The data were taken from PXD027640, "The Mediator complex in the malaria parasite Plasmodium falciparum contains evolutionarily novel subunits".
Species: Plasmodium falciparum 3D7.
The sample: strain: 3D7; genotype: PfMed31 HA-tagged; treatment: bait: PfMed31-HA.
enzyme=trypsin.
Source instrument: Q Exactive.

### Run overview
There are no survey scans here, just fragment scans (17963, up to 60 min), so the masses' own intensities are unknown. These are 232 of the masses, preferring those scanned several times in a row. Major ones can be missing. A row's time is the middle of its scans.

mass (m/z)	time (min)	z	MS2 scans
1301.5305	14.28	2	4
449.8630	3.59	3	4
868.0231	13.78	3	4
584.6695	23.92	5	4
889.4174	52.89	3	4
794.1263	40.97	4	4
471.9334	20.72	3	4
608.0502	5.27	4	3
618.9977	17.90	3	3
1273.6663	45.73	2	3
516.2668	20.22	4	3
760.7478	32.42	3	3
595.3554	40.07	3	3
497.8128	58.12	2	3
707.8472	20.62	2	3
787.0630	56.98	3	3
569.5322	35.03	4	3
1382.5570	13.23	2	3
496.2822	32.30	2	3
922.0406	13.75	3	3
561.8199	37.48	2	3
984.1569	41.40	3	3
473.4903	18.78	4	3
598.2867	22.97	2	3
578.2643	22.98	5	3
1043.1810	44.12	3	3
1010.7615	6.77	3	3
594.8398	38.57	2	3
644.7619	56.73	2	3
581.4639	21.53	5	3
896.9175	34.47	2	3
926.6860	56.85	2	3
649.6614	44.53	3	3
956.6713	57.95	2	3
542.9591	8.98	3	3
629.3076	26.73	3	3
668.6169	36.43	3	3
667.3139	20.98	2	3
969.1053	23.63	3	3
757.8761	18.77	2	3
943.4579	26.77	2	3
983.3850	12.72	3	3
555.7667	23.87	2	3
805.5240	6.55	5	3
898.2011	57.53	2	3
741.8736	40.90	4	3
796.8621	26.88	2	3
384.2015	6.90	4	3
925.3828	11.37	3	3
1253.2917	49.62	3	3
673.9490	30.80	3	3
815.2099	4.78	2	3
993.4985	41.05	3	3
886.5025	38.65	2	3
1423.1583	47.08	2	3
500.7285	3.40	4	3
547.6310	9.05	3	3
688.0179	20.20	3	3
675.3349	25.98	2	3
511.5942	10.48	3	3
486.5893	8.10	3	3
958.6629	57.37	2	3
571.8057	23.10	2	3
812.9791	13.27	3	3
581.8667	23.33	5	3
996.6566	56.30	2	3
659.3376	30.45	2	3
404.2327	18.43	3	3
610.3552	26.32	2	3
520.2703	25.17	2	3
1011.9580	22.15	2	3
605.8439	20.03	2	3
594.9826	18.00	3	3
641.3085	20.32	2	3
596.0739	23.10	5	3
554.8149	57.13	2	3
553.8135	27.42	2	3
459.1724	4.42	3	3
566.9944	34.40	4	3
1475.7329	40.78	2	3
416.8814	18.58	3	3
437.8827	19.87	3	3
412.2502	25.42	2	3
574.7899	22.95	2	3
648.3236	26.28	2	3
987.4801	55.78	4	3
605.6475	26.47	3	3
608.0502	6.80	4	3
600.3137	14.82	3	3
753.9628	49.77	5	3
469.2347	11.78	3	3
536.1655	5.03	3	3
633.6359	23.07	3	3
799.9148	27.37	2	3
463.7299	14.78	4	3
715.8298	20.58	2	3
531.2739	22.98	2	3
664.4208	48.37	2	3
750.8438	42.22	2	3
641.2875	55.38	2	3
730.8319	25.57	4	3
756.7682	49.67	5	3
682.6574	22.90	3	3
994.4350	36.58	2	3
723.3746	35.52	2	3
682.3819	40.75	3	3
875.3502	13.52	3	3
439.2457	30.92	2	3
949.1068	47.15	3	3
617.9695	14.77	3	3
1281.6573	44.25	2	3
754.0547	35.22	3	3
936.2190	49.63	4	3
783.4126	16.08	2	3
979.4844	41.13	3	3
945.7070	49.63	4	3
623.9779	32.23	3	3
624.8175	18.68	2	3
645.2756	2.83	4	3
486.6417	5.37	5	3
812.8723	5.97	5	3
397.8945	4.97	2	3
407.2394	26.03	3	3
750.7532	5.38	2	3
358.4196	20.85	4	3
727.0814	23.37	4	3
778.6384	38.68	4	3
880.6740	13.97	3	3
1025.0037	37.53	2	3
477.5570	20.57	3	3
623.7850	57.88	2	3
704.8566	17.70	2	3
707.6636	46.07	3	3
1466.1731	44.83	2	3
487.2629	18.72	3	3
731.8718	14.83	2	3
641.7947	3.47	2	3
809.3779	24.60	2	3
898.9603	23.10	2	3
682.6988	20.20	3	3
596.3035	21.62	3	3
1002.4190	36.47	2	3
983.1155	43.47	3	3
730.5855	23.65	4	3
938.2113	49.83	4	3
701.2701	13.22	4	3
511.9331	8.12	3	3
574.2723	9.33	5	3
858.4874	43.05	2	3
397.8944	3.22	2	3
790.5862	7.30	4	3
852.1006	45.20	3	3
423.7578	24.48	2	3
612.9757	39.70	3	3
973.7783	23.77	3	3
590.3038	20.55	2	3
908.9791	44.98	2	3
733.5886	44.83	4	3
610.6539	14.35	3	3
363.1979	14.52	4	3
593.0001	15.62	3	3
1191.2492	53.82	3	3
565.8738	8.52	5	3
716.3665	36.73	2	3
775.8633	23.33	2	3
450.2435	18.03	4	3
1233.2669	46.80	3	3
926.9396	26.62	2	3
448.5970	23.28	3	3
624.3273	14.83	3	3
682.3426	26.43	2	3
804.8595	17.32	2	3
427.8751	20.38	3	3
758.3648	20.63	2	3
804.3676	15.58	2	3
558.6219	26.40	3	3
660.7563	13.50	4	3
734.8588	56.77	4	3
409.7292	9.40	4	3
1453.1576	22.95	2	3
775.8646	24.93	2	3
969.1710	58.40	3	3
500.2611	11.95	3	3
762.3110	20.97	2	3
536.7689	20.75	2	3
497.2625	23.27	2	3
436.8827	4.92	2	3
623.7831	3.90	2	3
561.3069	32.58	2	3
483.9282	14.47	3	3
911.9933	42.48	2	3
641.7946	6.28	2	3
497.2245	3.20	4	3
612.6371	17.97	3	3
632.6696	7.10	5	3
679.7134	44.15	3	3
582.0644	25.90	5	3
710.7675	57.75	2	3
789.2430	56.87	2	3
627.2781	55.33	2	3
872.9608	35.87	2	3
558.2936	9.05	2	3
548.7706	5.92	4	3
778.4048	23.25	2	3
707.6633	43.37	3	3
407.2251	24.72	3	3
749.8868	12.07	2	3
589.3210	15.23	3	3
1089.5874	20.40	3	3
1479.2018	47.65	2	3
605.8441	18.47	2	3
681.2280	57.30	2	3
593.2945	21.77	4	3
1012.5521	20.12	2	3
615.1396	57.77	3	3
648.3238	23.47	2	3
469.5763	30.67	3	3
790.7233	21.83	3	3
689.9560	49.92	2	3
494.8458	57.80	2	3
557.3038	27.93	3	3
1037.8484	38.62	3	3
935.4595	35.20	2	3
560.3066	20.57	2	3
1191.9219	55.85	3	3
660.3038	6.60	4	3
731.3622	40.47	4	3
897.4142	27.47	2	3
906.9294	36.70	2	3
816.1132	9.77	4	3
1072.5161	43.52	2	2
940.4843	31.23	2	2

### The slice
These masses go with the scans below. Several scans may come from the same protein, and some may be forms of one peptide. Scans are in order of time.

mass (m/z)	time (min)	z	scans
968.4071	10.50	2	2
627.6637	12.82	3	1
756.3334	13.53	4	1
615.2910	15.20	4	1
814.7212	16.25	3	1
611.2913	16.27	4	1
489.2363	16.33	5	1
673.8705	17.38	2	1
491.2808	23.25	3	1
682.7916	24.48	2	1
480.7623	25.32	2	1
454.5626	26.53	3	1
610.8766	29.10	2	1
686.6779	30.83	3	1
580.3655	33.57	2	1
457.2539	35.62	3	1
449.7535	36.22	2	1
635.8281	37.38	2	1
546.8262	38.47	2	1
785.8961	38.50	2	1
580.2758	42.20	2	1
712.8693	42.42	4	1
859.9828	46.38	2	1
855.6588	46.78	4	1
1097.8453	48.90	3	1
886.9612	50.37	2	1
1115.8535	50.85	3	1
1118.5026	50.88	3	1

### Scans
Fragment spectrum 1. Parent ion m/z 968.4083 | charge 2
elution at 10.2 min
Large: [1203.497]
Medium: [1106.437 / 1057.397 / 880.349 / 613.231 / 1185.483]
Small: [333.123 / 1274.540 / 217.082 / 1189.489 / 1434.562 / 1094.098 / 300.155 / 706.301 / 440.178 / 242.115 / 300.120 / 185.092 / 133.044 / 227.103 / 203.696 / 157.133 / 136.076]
Interpretation: IADTTC(+57.02)APPEC(+71.04)DNTNDK (toss-up, 40%); alternatively other (toss-up, 60%)
From: Mediator of RNA polymerase II transcription subunit 4, putative (PF3D7_1465200, Q8IKI6), if the peptide is right
Matched peaks: 706.301: y6 | 880.349: y7 | 1106.437: y9 | 1203.497: y10 | 1274.540: y11 | 1434.562: y12 | 300.155: b3 | 1185.483: y10-H2O | 157.133: a2 | 217.082: int DT | 227.103: int PE | 333.123: int TC(+57.02)A | 613.231: int PPEC(+71.04)D | 133.044: imm(C(cam))

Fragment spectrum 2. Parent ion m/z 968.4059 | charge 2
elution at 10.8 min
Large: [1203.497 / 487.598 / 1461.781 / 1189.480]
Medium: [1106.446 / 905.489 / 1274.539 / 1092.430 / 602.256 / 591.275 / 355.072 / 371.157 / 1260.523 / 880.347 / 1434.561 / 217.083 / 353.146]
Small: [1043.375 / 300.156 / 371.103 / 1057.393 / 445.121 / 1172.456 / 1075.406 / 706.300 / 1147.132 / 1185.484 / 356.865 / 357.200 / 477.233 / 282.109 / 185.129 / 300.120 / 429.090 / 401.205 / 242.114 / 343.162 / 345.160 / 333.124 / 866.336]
Interpretation: IADTTC(+57.02)APPEC(+71.04)DNTNDK (very likely, 90%)
From: Mediator of RNA polymerase II transcription subunit 4, putative (PF3D7_1465200, Q8IKI6)
Matched peaks: 477.233: y4 | 591.275: y5 | 706.300: y6 | 880.347: y7 | 1106.446: y9 | 1203.497: y10 | 602.256: y10++ | 1274.539: y11 | 1434.561: y12 | 185.129: b2 | 300.156: b3 | 401.205: b4 | 1185.484: y10-H2O | 333.124: int TC(+57.02)A

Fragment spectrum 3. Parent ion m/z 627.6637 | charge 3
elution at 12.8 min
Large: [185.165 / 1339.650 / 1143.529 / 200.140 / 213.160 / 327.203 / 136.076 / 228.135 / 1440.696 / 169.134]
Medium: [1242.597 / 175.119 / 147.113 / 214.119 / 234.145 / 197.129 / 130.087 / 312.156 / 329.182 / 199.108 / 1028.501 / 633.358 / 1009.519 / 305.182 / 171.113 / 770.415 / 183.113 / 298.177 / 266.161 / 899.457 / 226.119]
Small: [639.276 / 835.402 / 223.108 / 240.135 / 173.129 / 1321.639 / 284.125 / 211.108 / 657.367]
Interpretation: unknown

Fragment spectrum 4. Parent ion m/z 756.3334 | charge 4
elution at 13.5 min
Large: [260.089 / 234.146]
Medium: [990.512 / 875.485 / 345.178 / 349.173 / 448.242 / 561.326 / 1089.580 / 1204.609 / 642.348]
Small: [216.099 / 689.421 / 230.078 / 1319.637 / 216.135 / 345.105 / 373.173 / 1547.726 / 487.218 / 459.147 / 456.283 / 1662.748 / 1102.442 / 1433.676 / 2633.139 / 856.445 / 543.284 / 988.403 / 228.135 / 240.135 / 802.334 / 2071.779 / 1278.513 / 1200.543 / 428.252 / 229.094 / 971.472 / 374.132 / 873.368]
Interpretation: no peptide assigned

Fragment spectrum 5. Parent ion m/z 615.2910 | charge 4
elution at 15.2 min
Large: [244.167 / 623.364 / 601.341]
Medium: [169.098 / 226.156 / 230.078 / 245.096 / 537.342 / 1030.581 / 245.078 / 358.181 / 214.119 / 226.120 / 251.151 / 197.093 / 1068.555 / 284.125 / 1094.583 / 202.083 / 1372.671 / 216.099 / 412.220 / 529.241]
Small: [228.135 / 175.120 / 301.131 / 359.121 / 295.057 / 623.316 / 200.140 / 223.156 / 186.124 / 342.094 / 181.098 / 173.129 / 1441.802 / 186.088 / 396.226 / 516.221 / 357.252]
Interpretation: VNDETNYHLYDHNNKPM(+15.99)IPK (very likely, 90%)
From: Mediator of RNA polymerase II transcription subunit 4, putative (PF3D7_1465200, Q8IKI6)
Matched peaks: 244.167: y2 | 357.252: y3 | 601.341: y5 | 1094.583: y9 | 1372.671: y11 | 214.119: b2 | 226.156: y2-H2O | 537.342: y5-CH4SO | 1030.581: y9-CH4SO | 197.093: b2-NH3 | 186.124: a2 | 358.181: int PM(+15.99)I | 359.121: int NDE | 516.221: int TNYH | 529.241: int HLYD

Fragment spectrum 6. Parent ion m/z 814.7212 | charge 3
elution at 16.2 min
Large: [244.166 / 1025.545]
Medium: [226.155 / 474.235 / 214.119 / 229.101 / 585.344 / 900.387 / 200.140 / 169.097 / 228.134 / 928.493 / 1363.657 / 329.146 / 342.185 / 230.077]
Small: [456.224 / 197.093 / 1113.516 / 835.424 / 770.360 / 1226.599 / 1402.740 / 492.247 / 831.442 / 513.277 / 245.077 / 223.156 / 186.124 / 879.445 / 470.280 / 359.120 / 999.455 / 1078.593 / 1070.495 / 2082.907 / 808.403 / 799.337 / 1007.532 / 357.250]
Relative to scan 5, the neutral mass is about 15.99 Da lighter. Shared peaks include scan 5's b2, y2 and y3. Shifted by that mass: scan 5's y5 to 585.344, y9 to 1078.593.
Interpretation: VNDETNYHLYDHNNKPMIPK (very likely, 90%)
From: Mediator of RNA polymerase II transcription subunit 4, putative (PF3D7_1465200, Q8IKI6)
Matched peaks: 244.166: y2 | 357.250: y3 | 585.344: y5 | 1078.593: y9 | 214.119: b2 | 329.146: b3 | 226.155: y2-H2O | 470.280: y4-H2O | 197.093: b2-NH3 | 799.337: b13-H2O++ | 186.124: a2 | 342.185: int PMI | 359.120: int NDE

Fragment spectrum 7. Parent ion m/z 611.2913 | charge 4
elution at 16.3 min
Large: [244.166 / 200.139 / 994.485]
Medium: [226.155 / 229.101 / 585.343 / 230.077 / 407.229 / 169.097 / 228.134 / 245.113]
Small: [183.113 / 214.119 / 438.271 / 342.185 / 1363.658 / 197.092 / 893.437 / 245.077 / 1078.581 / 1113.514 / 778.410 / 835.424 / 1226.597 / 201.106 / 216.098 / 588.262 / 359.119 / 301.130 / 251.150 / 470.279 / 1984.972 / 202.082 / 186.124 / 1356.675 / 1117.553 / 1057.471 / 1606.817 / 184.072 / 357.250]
Same neutral mass as scan 6, in a different charge state and at about the same time. Recurring here: that scan's b2, y2, y3, y5 and y9.
Interpretation: VNDETNYHLYDHNNKPMIPK (very likely, 90%)
From: Mediator of RNA polymerase II transcription subunit 4, putative (PF3D7_1465200, Q8IKI6)
Matched peaks: 244.166: y2 | 357.250: y3 | 585.343: y5 | 1078.581: y9 | 1356.675: y11 | 1606.817: y13 | 1984.972: y16 | 214.119: b2 | 226.155: y2-H2O | 470.279: y4-H2O | 197.092: b2-NH3 | 186.124: a2 | 342.185: int PMI | 359.119: int NDE
Likely also present: NITDSANVYPK (2+), giving 228.134: b2 | 407.229: y3 | 778.410: y7 | 893.437: y8 | 994.485: y9

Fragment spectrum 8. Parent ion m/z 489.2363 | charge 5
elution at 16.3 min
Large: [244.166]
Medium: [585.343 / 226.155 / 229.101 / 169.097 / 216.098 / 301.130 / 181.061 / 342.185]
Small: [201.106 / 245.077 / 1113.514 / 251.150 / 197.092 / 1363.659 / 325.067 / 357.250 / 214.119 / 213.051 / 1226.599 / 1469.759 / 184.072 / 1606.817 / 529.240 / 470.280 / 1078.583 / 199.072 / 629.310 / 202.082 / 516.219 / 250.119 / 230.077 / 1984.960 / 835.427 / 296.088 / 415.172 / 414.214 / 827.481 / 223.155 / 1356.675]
Same neutral mass as scan 6, at another charge and at about the same time. Shared peaks include scan 6's b2, y2, y3, y5 and y9.
Interpretation: VNDETNYHLYDHNNKPMIPK (near certain, 99%)
From: Mediator of RNA polymerase II transcription subunit 4, putative (PF3D7_1465200, Q8IKI6)
Matched peaks: 244.166: y2 | 357.250: y3 | 585.343: y5 | 827.481: y7 | 1078.583: y9 | 1356.675: y11 | 1469.759: y12 | 1606.817: y13 | 1984.960: y16 | 214.119: b2 | 226.155: y2-H2O | 470.280: y4-H2O | 197.092: b2-NH3 | 201.106: int PM-CO | 202.082: int ND-CO | 216.098: int TN | 223.155: int HL-CO | 229.101: int PM | 230.077: int ND | 245.077: int DE | 251.150: int HL | 301.130: int YH | 342.185: int PMI | 414.214: int YHL | 415.172: int NYH | 516.219: int TNYH | 529.240: int HLYD

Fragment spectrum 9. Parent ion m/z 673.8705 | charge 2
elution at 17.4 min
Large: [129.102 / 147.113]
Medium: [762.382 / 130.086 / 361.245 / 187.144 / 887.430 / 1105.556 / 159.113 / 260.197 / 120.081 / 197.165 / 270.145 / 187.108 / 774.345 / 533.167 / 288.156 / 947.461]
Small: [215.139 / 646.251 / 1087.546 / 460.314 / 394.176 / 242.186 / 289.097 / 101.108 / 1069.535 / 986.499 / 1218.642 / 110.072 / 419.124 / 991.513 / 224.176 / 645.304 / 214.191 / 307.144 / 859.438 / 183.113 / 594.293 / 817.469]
Interpretation: KQTGM(+15.99)DPIVTLK (near certain, 99%)
From: EMP1 protein (A0A5P1A2F1)
Matched peaks: 147.113: y1 | 260.197: y2 | 361.245: y3 | 460.314: y4 | 1218.642: y11 | 774.345: b7 | 887.430: b8 | 986.499: b9 | 1087.546: b10 | 129.102: y1-H2O | 130.086: y1-NH3 | 242.186: y2-H2O | 1069.535: b10-H2O | 101.108: a1 | 859.438: a8

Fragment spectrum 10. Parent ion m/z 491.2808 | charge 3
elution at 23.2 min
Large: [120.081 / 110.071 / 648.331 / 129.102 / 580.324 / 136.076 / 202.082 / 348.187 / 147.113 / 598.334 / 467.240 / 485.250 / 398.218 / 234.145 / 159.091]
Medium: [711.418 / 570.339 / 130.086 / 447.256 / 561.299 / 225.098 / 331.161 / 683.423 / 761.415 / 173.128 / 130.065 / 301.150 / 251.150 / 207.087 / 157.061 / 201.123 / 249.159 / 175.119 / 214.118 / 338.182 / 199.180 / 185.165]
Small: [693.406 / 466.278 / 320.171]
Interpretation: FLHSIIISNVNSK (near certain, 99%)
From: RNA-binding protein, putative (PF3D7_0929200, C0H570)
Matched peaks: 147.113: y1 | 234.145: y2 | 348.187: y3 | 447.256: y4 | 561.299: y5 | 648.331: y6 | 761.415: y7 | 398.218: b3 | 485.250: b4 | 598.334: b5 | 711.418: b6 | 129.102: y1-H2O | 130.086: y1-NH3 | 331.161: y3-NH3 | 467.240: b4-H2O | 580.324: b5-H2O | 693.406: b6-H2O | 570.339: a5 | 683.423: a6 | 173.128: int SI-CO | 201.123: int SI | 202.082: int SN | 207.087: int HS-H2O | 214.118: int NV | 225.098: int HS | 251.150: int LH | 301.150: int SNV | 320.171: int LHS-H2O | 338.182: int LHS | 110.071: imm(H) | 120.081: imm(F)

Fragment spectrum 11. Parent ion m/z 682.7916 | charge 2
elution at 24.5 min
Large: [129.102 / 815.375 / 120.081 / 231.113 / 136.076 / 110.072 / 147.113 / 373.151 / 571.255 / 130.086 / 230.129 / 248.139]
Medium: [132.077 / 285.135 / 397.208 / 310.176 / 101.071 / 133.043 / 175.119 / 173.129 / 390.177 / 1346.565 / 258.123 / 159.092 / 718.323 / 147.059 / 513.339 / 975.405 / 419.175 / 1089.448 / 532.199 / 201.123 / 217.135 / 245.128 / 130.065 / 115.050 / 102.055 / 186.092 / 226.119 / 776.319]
Interpretation: QFNC(+57.02)PFC(+71.04)SYK (very likely, 90%)
From: Transcription elongation factor 1 homolog (PF3D7_0914600, Q8I306)
Matched peaks: 147.113: y1 | 310.176: y2 | 397.208: y3 | 571.255: y4 | 718.323: y5 | 815.375: y6 | 975.405: y7 | 1089.448: y8 | 390.177: b3 | 129.102: y1-H2O | 130.086: y1-NH3 | 258.123: b2-H2O | 373.151: b3-NH3 | 532.199: b4-H2O | 776.319: b6-H2O | 101.071: a1 | 248.139: a2 | 217.135: int PF-CO | 245.128: int PF | 419.175: int PFC(+71.04) | 120.081: imm(F) | 133.043: imm(C(cam)) | 136.076: imm(Y)

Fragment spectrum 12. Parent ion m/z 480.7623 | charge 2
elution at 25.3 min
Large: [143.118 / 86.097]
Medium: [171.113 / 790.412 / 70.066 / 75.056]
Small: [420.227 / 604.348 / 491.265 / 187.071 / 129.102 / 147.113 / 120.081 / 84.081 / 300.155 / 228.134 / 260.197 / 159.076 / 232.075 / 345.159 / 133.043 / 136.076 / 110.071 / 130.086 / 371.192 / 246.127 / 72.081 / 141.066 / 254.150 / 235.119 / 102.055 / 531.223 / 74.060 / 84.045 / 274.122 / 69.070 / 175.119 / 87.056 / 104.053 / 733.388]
Interpretation: GIGELAC(+57.02)LK (near certain, 99%)
From: Transcription elongation factor 1 homolog (PF3D7_0914600, Q8I306)
Matched peaks: 147.113: y1 | 260.197: y2 | 420.227: y3 | 491.265: y4 | 604.348: y5 | 733.388: y6 | 790.412: y7 | 171.113: b2 | 228.134: b3 | 129.102: y1-H2O | 130.086: y1-NH3 | 143.118: a2 | 159.076: int GE-CO | 187.071: int GE | 232.075: int AC(+57.02) | 246.127: int C(+57.02)L-CO | 274.122: int C(+57.02)L | 300.155: int IGE | 345.159: int LAC(+57.02) | 371.192: int GELA | 84.045: imm(E-H2O) | 84.081: imm(K-NH3) | 86.097: imm(L/I) | 102.055: imm(E) | 133.043: imm(C(cam))

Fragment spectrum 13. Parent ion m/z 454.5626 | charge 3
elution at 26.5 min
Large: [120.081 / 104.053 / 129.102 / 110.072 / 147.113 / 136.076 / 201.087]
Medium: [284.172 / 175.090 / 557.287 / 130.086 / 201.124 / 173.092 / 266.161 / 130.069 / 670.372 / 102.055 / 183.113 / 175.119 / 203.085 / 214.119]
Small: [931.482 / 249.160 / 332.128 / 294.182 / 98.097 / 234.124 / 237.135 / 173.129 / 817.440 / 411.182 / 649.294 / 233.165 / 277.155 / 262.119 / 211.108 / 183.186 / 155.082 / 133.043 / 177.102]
Interpretation: TAAAETFLSWHK (very likely, 90%)
From: EMP1 protein (A0A5P1A1C7)
Matched peaks: 147.113: y1 | 284.172: y2 | 557.287: y4 | 670.372: y5 | 817.440: y6 | 173.092: b2 | 129.102: y1-H2O | 130.086: y1-NH3 | 266.161: y2-H2O | 155.082: b2-H2O | 214.119: int AAA | 411.182: int SWH | 102.055: imm(E) | 110.072: imm(H) | 120.081: imm(F)

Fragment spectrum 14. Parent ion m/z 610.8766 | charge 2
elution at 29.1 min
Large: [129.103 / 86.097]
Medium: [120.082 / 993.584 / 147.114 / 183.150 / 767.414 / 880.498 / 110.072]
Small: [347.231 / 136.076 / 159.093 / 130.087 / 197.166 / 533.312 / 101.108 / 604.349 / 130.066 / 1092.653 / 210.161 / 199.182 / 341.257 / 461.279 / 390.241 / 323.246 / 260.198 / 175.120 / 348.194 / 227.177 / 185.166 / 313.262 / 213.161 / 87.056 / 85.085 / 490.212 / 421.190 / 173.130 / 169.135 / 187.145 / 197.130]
Interpretation: KVIIYAWSIK (near certain, 99%)
From: Mediator of RNA polymerase II transcription subunit 4, putative (PF3D7_1465200, Q8IKI6)
Matched peaks: 147.114: y1 | 260.198: y2 | 347.231: y3 | 533.312: y4 | 604.349: y5 | 767.414: y6 | 880.498: y7 | 993.584: y8 | 1092.653: y9 | 341.257: b3 | 129.103: y1-H2O | 130.087: y1-NH3 | 210.161: b2-H2O | 323.246: b3-H2O | 101.108: a1 | 313.262: a3 | 185.166: int VI-CO | 199.182: int II-CO | 213.161: int VI | 227.177: int II | 348.194: int IYA | 390.241: int IIY | 421.190: int YAW | 461.279: int IIYA | 86.097: imm(L/I) | 136.076: imm(Y) | 159.093: imm(W)

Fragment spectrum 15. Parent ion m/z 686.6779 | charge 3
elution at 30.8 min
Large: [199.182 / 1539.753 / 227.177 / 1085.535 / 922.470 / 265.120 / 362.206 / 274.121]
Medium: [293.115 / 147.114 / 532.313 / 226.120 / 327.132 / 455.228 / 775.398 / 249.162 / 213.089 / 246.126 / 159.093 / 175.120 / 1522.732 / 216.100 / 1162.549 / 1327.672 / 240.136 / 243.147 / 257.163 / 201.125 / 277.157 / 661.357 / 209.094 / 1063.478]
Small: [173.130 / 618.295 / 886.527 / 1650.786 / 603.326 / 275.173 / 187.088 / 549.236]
Interpretation: ILYEPDNKYFNEGLSQK (near certain, 99%)
From: non-specific serine/threonine protein kinase (PF3D7_0805700, C0H4R8)
Matched peaks: 147.114: y1 | 275.173: y2 | 362.206: y3 | 532.313: y5 | 661.357: y6 | 775.398: y7 | 922.470: y8 | 1085.535: y9 | 1327.672: y11 | 1539.753: y13 | 227.177: b2 | 257.163: y2-H2O | 1522.732: y13-NH3 | 1650.786: y14-H2O | 199.182: a2 | 173.130: int LS-CO | 201.125: int LS | 213.089: int PD | 216.100: int SQ | 243.147: int NK | 249.162: int LY-CO | 265.120: int YE-CO | 277.157: int LY | 293.115: int YE | 327.132: int PDN | 455.228: int PDNK | 618.295: int PDNKY

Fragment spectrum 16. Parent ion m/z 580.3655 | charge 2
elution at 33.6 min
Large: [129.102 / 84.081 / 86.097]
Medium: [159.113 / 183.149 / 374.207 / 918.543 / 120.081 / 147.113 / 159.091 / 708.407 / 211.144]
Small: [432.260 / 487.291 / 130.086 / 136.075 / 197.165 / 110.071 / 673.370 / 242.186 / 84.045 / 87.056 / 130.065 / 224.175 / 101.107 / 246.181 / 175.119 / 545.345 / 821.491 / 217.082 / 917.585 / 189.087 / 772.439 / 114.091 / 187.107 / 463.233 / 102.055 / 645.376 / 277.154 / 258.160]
Interpretation: KIPIYIWVK (near certain, 99%)
From: non-specific serine/threonine protein kinase (PF3D7_0805700, C0H4R8)
Matched peaks: 147.113: y1 | 246.181: y2 | 432.260: y3 | 545.345: y4 | 708.407: y5 | 821.491: y6 | 918.543: y7 | 242.186: b2 | 129.102: y1-H2O | 130.086: y1-NH3 | 224.175: b2-H2O | 101.107: a1 | 374.207: int PIY | 463.233: int YIW | 487.291: int IPIY | 673.370: int PIYIW | 772.439: int PIYIWV | 84.081: imm(K-NH3) | 86.097: imm(L/I) | 136.075: imm(Y) | 159.091: imm(W)

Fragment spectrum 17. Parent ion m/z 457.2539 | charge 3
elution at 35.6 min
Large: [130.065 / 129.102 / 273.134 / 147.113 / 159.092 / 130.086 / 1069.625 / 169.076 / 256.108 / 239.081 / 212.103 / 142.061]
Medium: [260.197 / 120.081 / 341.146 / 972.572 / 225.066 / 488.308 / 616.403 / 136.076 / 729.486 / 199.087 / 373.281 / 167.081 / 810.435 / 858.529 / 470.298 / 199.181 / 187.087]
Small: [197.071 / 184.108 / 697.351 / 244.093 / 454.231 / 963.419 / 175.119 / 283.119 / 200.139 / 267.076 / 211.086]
Interpretation: NWPNELKDIIK (near certain, 99%)
From: non-specific serine/threonine protein kinase (PF3D7_0805700, C0H4R8)
Matched peaks: 147.113: y1 | 260.197: y2 | 373.281: y3 | 488.308: y4 | 616.403: y5 | 729.486: y6 | 858.529: y7 | 972.572: y8 | 1069.625: y9 | 129.102: y1-H2O | 130.086: y1-NH3 | 470.298: y4-H2O | 283.119: b2-H2O | 273.134: a2 | 184.108: int PN-CO | 212.103: int PN | 244.093: int NE | 341.146: int PNE | 454.231: int PNEL | 697.351: int PNELKD | 159.092: imm(W)

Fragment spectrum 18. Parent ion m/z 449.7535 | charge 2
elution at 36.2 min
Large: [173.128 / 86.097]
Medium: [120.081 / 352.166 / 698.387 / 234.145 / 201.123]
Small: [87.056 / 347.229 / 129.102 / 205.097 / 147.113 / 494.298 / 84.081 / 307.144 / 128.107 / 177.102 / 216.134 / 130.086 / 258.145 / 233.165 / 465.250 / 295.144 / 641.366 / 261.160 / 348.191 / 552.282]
Interpretation: SLGFFLSK (near certain, 99%)
From: Mediator of RNA polymerase II transcription subunit 4, putative (PF3D7_1465200, Q8IKI6)
Matched peaks: 147.113: y1 | 234.145: y2 | 347.229: y3 | 494.298: y4 | 641.366: y5 | 698.387: y6 | 201.123: b2 | 258.145: b3 | 552.282: b5 | 129.102: y1-H2O | 130.086: y1-NH3 | 216.134: y2-H2O | 173.128: a2 | 177.102: int GF-CO | 205.097: int GF | 233.165: int FL-CO | 261.160: int FL | 295.144: int FF | 348.191: int FLS | 352.166: int GFF | 465.250: int LGFF | 84.081: imm(K-NH3) | 86.097: imm(L/I) | 120.081: imm(F)

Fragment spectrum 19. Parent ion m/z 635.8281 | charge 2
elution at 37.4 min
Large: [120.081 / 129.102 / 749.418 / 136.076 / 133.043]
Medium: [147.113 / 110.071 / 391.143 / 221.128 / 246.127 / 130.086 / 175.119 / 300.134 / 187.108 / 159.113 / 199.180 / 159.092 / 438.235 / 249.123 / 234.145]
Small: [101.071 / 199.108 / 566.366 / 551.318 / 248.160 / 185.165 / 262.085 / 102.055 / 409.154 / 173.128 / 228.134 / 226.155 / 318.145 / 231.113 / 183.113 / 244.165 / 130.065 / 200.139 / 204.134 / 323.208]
Interpretation: FTC(+57.02)IPTLGFSK (near certain, 99%)
From: non-specific serine/threonine protein kinase (PF3D7_0805700, C0H4R8)
Matched peaks: 147.113: y1 | 234.145: y2 | 438.235: y4 | 551.318: y5 | 749.418: y7 | 249.123: b2 | 409.154: b3 | 129.102: y1-H2O | 130.086: y1-NH3 | 231.113: b2-H2O | 391.143: b3-H2O | 221.128: a2 | 199.108: int PT | 262.085: int TC(+57.02) | 120.081: imm(F) | 133.043: imm(C(cam))

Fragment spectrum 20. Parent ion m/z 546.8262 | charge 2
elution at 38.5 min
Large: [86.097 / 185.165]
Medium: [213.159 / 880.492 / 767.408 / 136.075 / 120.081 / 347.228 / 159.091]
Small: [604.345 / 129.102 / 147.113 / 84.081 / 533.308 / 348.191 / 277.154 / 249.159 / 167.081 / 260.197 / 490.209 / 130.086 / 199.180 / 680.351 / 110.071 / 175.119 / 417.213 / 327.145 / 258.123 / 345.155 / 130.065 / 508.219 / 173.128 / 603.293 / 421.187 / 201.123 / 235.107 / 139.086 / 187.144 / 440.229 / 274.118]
Against scan 14, this peptide measures about 128.10 Da lighter. Shared peaks include that scan's y1, y2, y3, y4, y5, y6 and y7. Moved by the same mass: scan 14's b3 to 213.159 (b2 here).
Interpretation: VIIYAWSIK (near certain, 99%)
From: Mediator of RNA polymerase II transcription subunit 4, putative (PF3D7_1465200, Q8IKI6)
Matched peaks: 147.113: y1 | 260.197: y2 | 347.228: y3 | 533.308: y4 | 604.345: y5 | 767.408: y6 | 880.492: y7 | 213.159: b2 | 129.102: y1-H2O | 130.086: y1-NH3 | 185.165: a2 | 173.128: int SI-CO | 201.123: int SI | 235.107: int YA | 249.159: int IY-CO | 258.123: int AW | 274.118: int WS | 277.154: int IY | 327.145: int AWS-H2O | 345.155: int AWS | 348.191: int IYA | 421.187: int YAW | 508.219: int YAWS | 84.081: imm(K-NH3) | 86.097: imm(L/I) | 136.075: imm(Y) | 159.091: imm(W)

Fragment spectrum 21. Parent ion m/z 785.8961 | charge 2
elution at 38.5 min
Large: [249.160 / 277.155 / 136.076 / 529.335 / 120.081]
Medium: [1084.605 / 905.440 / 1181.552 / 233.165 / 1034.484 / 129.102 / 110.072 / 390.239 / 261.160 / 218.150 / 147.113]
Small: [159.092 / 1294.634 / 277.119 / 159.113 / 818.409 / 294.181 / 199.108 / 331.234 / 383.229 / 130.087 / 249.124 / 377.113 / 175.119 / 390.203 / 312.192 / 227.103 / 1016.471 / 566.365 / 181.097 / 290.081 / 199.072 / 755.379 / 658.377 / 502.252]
Interpretation: LYLFESC(+57.02)EPTIAK (near certain, 99%)
From: non-specific serine/threonine protein kinase (PF3D7_0805700, C0H4R8)
Matched peaks: 147.113: y1 | 218.150: y2 | 331.234: y3 | 529.335: y5 | 658.377: y6 | 818.409: y7 | 905.440: y8 | 1034.484: y9 | 1181.552: y10 | 1294.634: y11 | 277.155: b2 | 390.239: b3 | 129.102: y1-H2O | 130.087: y1-NH3 | 1016.471: y9-H2O | 249.160: a2 | 181.097: int PT-H2O | 199.108: int PT | 227.103: int EP | 233.165: int LF-CO | 249.124: int FE-CO | 261.160: int LF | 277.119: int FE | 290.081: int C(+57.02)E | 294.181: int PTI-H2O | 312.192: int PTI | 377.113: int ESC(+57.02) | 383.229: int PTIA | 390.203: int LFE | 120.081: imm(F) | 136.076: imm(Y)

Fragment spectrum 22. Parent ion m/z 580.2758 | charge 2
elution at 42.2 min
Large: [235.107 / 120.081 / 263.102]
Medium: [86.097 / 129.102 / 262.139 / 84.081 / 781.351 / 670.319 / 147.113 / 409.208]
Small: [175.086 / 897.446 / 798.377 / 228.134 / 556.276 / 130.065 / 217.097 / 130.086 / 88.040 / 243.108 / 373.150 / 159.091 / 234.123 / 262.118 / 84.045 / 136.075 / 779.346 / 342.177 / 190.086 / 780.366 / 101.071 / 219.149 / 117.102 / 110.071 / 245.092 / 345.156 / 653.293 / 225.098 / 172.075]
Interpretation: DFVQNFFDK (near certain, 99%)
From: DNA repair protein RAD14, putative (PF3D7_0710400, A0A143ZWE7)
Matched peaks: 147.113: y1 | 262.139: y2 | 409.208: y3 | 556.276: y4 | 670.319: y5 | 798.377: y6 | 897.446: y7 | 263.102: b2 | 129.102: y1-H2O | 130.086: y1-NH3 | 653.293: y5-NH3 | 780.366: y6-H2O | 781.351: y6-NH3 | 245.092: b2-H2O | 88.040: a1 | 235.107: a2 | 228.134: int VQ | 234.123: int NF-CO | 243.108: int QN | 262.118: int NF | 342.177: int VQN | 84.045: imm(Q-NH3) | 84.081: imm(K-NH3) | 101.071: imm(Q) | 120.081: imm(F)

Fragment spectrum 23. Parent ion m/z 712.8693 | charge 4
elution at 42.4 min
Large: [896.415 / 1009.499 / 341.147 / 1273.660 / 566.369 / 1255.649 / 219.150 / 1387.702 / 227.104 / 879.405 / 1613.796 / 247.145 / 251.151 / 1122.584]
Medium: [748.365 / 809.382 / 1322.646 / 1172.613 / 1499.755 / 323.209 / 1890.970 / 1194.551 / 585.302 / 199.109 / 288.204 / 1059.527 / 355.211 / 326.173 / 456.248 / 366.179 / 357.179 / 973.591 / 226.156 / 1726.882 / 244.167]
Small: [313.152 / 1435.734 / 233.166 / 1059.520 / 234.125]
Interpretation: LHDAGLSHLDLTPENILISDNYELR (near certain, 99%)
From: non-specific serine/threonine protein kinase (PF3D7_0805700, C0H4R8)
Matched peaks: 288.204: y2 | 809.382: y6 | 896.415: y7 | 1009.499: y8 | 1122.584: y9 | 251.151: b2 | 366.179: b3 | 1059.520: b10 | 1172.613: b11 | 1273.660: b12 | 1499.755: b14 | 1613.796: b15 | 1726.882: b16 | 1255.649: b12-H2O | 199.109: int TP | 227.104: int PE | 341.147: int PEN | 357.179: int ENI

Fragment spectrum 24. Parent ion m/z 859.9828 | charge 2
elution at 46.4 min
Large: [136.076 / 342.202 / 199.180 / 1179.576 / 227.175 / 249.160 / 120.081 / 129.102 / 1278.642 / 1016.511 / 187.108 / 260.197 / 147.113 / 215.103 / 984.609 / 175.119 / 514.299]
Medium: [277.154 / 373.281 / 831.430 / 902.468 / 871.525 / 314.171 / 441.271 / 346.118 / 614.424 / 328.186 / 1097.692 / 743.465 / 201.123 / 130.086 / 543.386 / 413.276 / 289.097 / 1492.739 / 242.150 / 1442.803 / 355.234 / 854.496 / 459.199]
Interpretation: IYGC(+57.02)QLLQEAGIILK (near certain, 99%)
From: Cyclin (PF3D7_1304700, Q76NM8)
Matched peaks: 147.113: y1 | 260.197: y2 | 373.281: y3 | 543.386: y5 | 614.424: y6 | 743.465: y7 | 871.525: y8 | 984.609: y9 | 1097.692: y10 | 1442.803: y13 | 277.154: b2 | 129.102: y1-H2O | 130.086: y1-NH3 | 854.496: y8-NH3 | 249.160: a2 | 242.150: int AGI | 346.118: int GC(+57.02)Q | 355.234: int QLL | 459.199: int GC(+57.02)QL | 136.076: imm(Y)

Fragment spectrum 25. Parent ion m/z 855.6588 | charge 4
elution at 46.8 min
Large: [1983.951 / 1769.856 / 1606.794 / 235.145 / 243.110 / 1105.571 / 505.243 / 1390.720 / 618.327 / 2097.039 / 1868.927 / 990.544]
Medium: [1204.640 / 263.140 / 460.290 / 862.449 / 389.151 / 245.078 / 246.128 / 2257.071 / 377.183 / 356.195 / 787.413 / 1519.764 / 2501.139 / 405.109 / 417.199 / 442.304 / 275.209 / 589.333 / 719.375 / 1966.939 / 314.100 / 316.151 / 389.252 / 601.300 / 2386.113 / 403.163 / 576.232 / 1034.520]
Interpretation: YVNQITSLDEC(+57.02)IDVYSEWVDKC(+57.02)LEANKK (near certain, 99%)
From: Transcription elongation factor 1 homolog (PF3D7_0914600, Q8I306)
Matched peaks: 275.209: y2 | 389.252: y3 | 460.290: y4 | 589.333: y5 | 862.449: y7 | 990.544: y8 | 1105.571: y9 | 1204.640: y10 | 1390.720: y11 | 1519.764: y12 | 1606.794: y13 | 1769.856: y14 | 1868.927: y15 | 1983.951: y16 | 2097.039: y17 | 2257.071: y18 | 2386.113: y19 | 2501.139: y20 | 263.140: b2 | 377.183: b3 | 505.243: b4 | 618.327: b5 | 719.375: b6 | 1034.520: b9 | 1966.939: y16-NH3 | 601.300: b5-NH3 | 235.145: a2 | 243.110: int NQ | 245.078: int DE | 316.151: int SLD | 356.195: int NQI | 389.151: int C(+57.02)ID | 403.163: int EC(+57.02)I | 405.109: int DEC(+57.02) | 417.199: int TSLD

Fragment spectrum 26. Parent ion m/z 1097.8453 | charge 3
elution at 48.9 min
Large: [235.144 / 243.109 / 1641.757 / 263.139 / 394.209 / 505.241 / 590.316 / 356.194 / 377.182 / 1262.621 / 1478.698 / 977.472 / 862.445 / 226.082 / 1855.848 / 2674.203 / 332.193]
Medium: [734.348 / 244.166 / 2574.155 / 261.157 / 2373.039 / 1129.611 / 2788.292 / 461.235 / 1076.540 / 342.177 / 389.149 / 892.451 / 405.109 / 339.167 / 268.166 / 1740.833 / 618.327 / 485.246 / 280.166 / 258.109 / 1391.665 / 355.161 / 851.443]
Compared with scan 25, the neutral mass is about 128.09 Da lighter. Shared peaks include that scan's b2, b3, b4 and b5. Moved by the same mass: that scan's y3 to 261.157 (y2 here), y4 to 332.193 (y3 here), y5 to 461.235 (y4 here), y7 to 734.348 (y6 here), y8 to 862.445 (y7 here).
Interpretation: YVNQITSLDEC(+57.02)IDVYSEWVDKC(+57.02)LEANK (near certain, 99%)
From: Transcription elongation factor 1 homolog (PF3D7_0914600, Q8I306)
Matched peaks: 261.157: y2 | 332.193: y3 | 461.235: y4 | 734.348: y6 | 862.445: y7 | 977.472: y8 | 1076.540: y9 | 1262.621: y10 | 1391.665: y11 | 1478.698: y12 | 1641.757: y13 | 1740.833: y14 | 1855.848: y15 | 2373.039: y19 | 2674.203: y22 | 263.139: b2 | 377.182: b3 | 505.241: b4 | 618.327: b5 | 235.144: a2 | 243.109: int NQ | 342.177: int VNQ | 356.194: int NQI | 389.149: int C(+57.02)ID | 405.109: int DEC(+57.02)

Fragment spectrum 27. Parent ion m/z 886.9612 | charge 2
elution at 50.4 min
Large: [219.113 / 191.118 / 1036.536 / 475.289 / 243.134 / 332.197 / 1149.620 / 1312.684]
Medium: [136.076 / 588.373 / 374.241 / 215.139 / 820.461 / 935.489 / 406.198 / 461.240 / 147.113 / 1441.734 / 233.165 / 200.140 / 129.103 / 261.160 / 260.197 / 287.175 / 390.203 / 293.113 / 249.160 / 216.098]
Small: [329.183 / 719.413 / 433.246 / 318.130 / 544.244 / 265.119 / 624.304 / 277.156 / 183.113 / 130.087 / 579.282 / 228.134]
Interpretation: AFLEYLTDTMLTNLK (near certain, 99%)
From: Ribonucleoside-diphosphate reductase small chain, putative (PF3D7_1015800, Q8IJN8)
Matched peaks: 147.113: y1 | 260.197: y2 | 374.241: y3 | 475.289: y4 | 588.373: y5 | 719.413: y6 | 820.461: y7 | 935.489: y8 | 1036.536: y9 | 1149.620: y10 | 1312.684: y11 | 1441.734: y12 | 219.113: b2 | 332.197: b3 | 461.240: b4 | 624.304: b5 | 129.103: y1-H2O | 130.087: y1-NH3 | 191.118: a2 | 433.246: a4 | 200.140: int NL-CO | 215.139: int LT | 216.098: int TN | 228.134: int NL | 233.165: int FL-CO | 243.134: int LE | 249.160: int YL-CO | 261.160: int FL | 265.119: int EY-CO | 277.156: int YL | 293.113: int EY | 318.130: int TDT | 329.183: int LTN | 390.203: int FLE | 406.198: int LEY | 136.076: imm(Y)

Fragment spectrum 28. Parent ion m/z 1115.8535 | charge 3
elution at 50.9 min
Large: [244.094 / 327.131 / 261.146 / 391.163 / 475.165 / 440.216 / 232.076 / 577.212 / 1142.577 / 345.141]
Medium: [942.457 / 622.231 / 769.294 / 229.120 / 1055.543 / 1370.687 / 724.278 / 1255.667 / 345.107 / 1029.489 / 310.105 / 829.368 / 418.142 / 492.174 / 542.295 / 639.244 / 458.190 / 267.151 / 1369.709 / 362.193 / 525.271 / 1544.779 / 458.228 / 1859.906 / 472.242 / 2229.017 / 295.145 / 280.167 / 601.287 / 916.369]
Interpretation: GC(+71.04)NEFFFNDDLLSLNNLEDKDIIDQTIE (toss-up, 40%); alternatively other (toss-up, 60%)
From: Transcription elongation factor 1 homolog (PF3D7_0914600, Q8I306), if the peptide is right
Matched peaks: 261.146: y2 | 362.193: y3 | 232.076: b2 | 475.165: b4 | 622.231: b5 | 769.294: b6 | 916.369: b7 | 472.242: y4-H2O | 327.131: int DQT-H2O | 345.107: int NDD | 345.141: int DQT | 391.163: int NEF | 418.142: int C(+71.04)NE | 458.190: int NDDL | 458.228: int IDQT | 492.174: int FNDD

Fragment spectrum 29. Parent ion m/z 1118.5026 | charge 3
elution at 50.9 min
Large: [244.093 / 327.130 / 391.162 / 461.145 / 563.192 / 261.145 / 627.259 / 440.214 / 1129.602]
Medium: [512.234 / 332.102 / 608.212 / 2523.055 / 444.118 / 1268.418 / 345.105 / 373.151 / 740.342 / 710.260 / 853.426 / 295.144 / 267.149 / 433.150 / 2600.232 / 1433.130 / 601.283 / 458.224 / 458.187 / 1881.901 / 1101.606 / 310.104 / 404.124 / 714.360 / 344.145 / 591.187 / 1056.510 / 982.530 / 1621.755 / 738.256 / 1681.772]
Interpretation: GC(+57.02)NEFFFNDDLLSLNNLEDKDIIDQTIE and a sodium ion in place of a proton (+21.982 Da), position not fixed by the fragments (toss-up, 40%); alternatively other (toss-up, 60%)
From: Transcription elongation factor 1 homolog (PF3D7_0914600, Q8I306), if the peptide is right
Matched peaks: 261.145: y2 | 627.259: y5 | 740.342: y6 | 853.426: y7 | 1681.772: y14 | 1881.901: y16 | 332.102: b3 | 461.145: b4 | 608.212: b5 | 444.118: b4-NH3 | 591.187: b5-NH3 | 738.256: b6-NH3 | 433.150: a4 | 344.145: int DDL | 345.105: int NDD | 373.151: int NEF-H2O | 391.162: int NEF | 404.124: int C(+57.02)NE | 458.187: int NDDL

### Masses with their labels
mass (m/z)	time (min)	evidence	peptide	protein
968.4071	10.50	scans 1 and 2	IADTTC(+57.02)APPEC(+71.04)DNTNDK	Mediator of RNA polymerase II transcription subunit 4, putative (Q8IKI6)
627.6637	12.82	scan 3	unlabelled	-
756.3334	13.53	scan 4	unlabelled	-
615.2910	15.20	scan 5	VNDETNYHLYDHNNKPM(+15.99)IPK	Mediator of RNA polymerase II transcription subunit 4, putative (Q8IKI6)
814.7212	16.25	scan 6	VNDETNYHLYDHNNKPMIPK	Mediator of RNA polymerase II transcription subunit 4, putative (Q8IKI6)
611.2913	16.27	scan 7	VNDETNYHLYDHNNKPMIPK	Mediator of RNA polymerase II transcription subunit 4, putative (Q8IKI6)
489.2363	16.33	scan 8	VNDETNYHLYDHNNKPMIPK	Mediator of RNA polymerase II transcription subunit 4, putative (Q8IKI6)
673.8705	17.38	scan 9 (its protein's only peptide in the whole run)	KQTGM(+15.99)DPIVTLK	EMP1 protein (A0A5P1A2F1) (rests on one peptide)
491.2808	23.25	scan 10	FLHSIIISNVNSK	RNA-binding protein, putative (C0H570)
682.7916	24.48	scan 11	QFNC(+57.02)PFC(+71.04)SYK	Transcription elongation factor 1 homolog (Q8I306)
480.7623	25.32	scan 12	GIGELAC(+57.02)LK	Transcription elongation factor 1 homolog (Q8I306)
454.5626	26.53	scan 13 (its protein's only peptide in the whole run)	TAAAETFLSWHK	EMP1 protein (A0A5P1A1C7) (rests on one peptide)
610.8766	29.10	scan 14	KVIIYAWSIK	Mediator of RNA polymerase II transcription subunit 4, putative (Q8IKI6)
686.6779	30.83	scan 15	ILYEPDNKYFNEGLSQK	non-specific serine/threonine protein kinase (C0H4R8)
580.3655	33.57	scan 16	KIPIYIWVK	non-specific serine/threonine protein kinase (C0H4R8)
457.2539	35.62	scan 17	NWPNELKDIIK	non-specific serine/threonine protein kinase (C0H4R8)
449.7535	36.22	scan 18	SLGFFLSK	Mediator of RNA polymerase II transcription subunit 4, putative (Q8IKI6)
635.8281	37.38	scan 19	FTC(+57.02)IPTLGFSK	non-specific serine/threonine protein kinase (C0H4R8)
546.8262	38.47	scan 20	VIIYAWSIK	Mediator of RNA polymerase II transcription subunit 4, putative (Q8IKI6)
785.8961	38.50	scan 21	LYLFESC(+57.02)EPTIAK	non-specific serine/threonine protein kinase (C0H4R8)
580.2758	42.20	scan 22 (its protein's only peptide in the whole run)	DFVQNFFDK	DNA repair protein RAD14, putative (A0A143ZWE7) (rests on one peptide)
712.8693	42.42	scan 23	LHDAGLSHLDLTPENILISDNYELR	non-specific serine/threonine protein kinase (C0H4R8)
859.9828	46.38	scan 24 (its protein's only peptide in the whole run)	IYGC(+57.02)QLLQEAGIILK	Cyclin (Q76NM8) (rests on one peptide)
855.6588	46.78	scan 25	YVNQITSLDEC(+57.02)IDVYSEWVDKC(+57.02)LEANKK	Transcription elongation factor 1 homolog (Q8I306)
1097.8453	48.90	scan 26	YVNQITSLDEC(+57.02)IDVYSEWVDKC(+57.02)LEANK	Transcription elongation factor 1 homolog (Q8I306)
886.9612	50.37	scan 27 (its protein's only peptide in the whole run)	AFLEYLTDTMLTNLK	Ribonucleoside-diphosphate reductase small chain, putative (Q8IJN8) (rests on one peptide)
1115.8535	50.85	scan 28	GC(+71.04)NEFFFNDDLLSLNNLEDKDIIDQTIE (only a guess)	Transcription elongation factor 1 homolog (Q8I306), if the peptide is right
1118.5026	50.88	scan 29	GC(+57.02)NEFFFNDDLLSLNNLEDKDIIDQTIE plus a sodium ion in place of a proton (+21.982 Da), site not determined (only a guess)	Transcription elongation factor 1 homolog (Q8I306), if the peptide is right

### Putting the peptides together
- Scans 2, 5, 6, 7, 8, 14, 18 and 20: 5 peptides of Mediator of RNA polymerase II transcription subunit 4, putative (PF3D7_1465200, Q8IKI6). These scans cover residues 179-195, 264-283, 286-295 and 351-358 of its 376 residues. Scan 1 may belong here too.
- Scans 11, 12, 25 and 26: 4 peptides of Transcription elongation factor 1 homolog (PF3D7_0914600, Q8I306). These scans cover residues 22-31, 43-51 and 56-83 of its 111 residues. Scans 28 and 29 may belong here too.
- Scans 15, 16, 17, 19, 21 and 23: 6 peptides of non-specific serine/threonine protein kinase (PF3D7_0805700, C0H4R8). These scans cover residues 1090-1100, 1130-1138, 1181-1197, 1267-1291, 1315-1327 and 1421-1431 of its 1457 residues.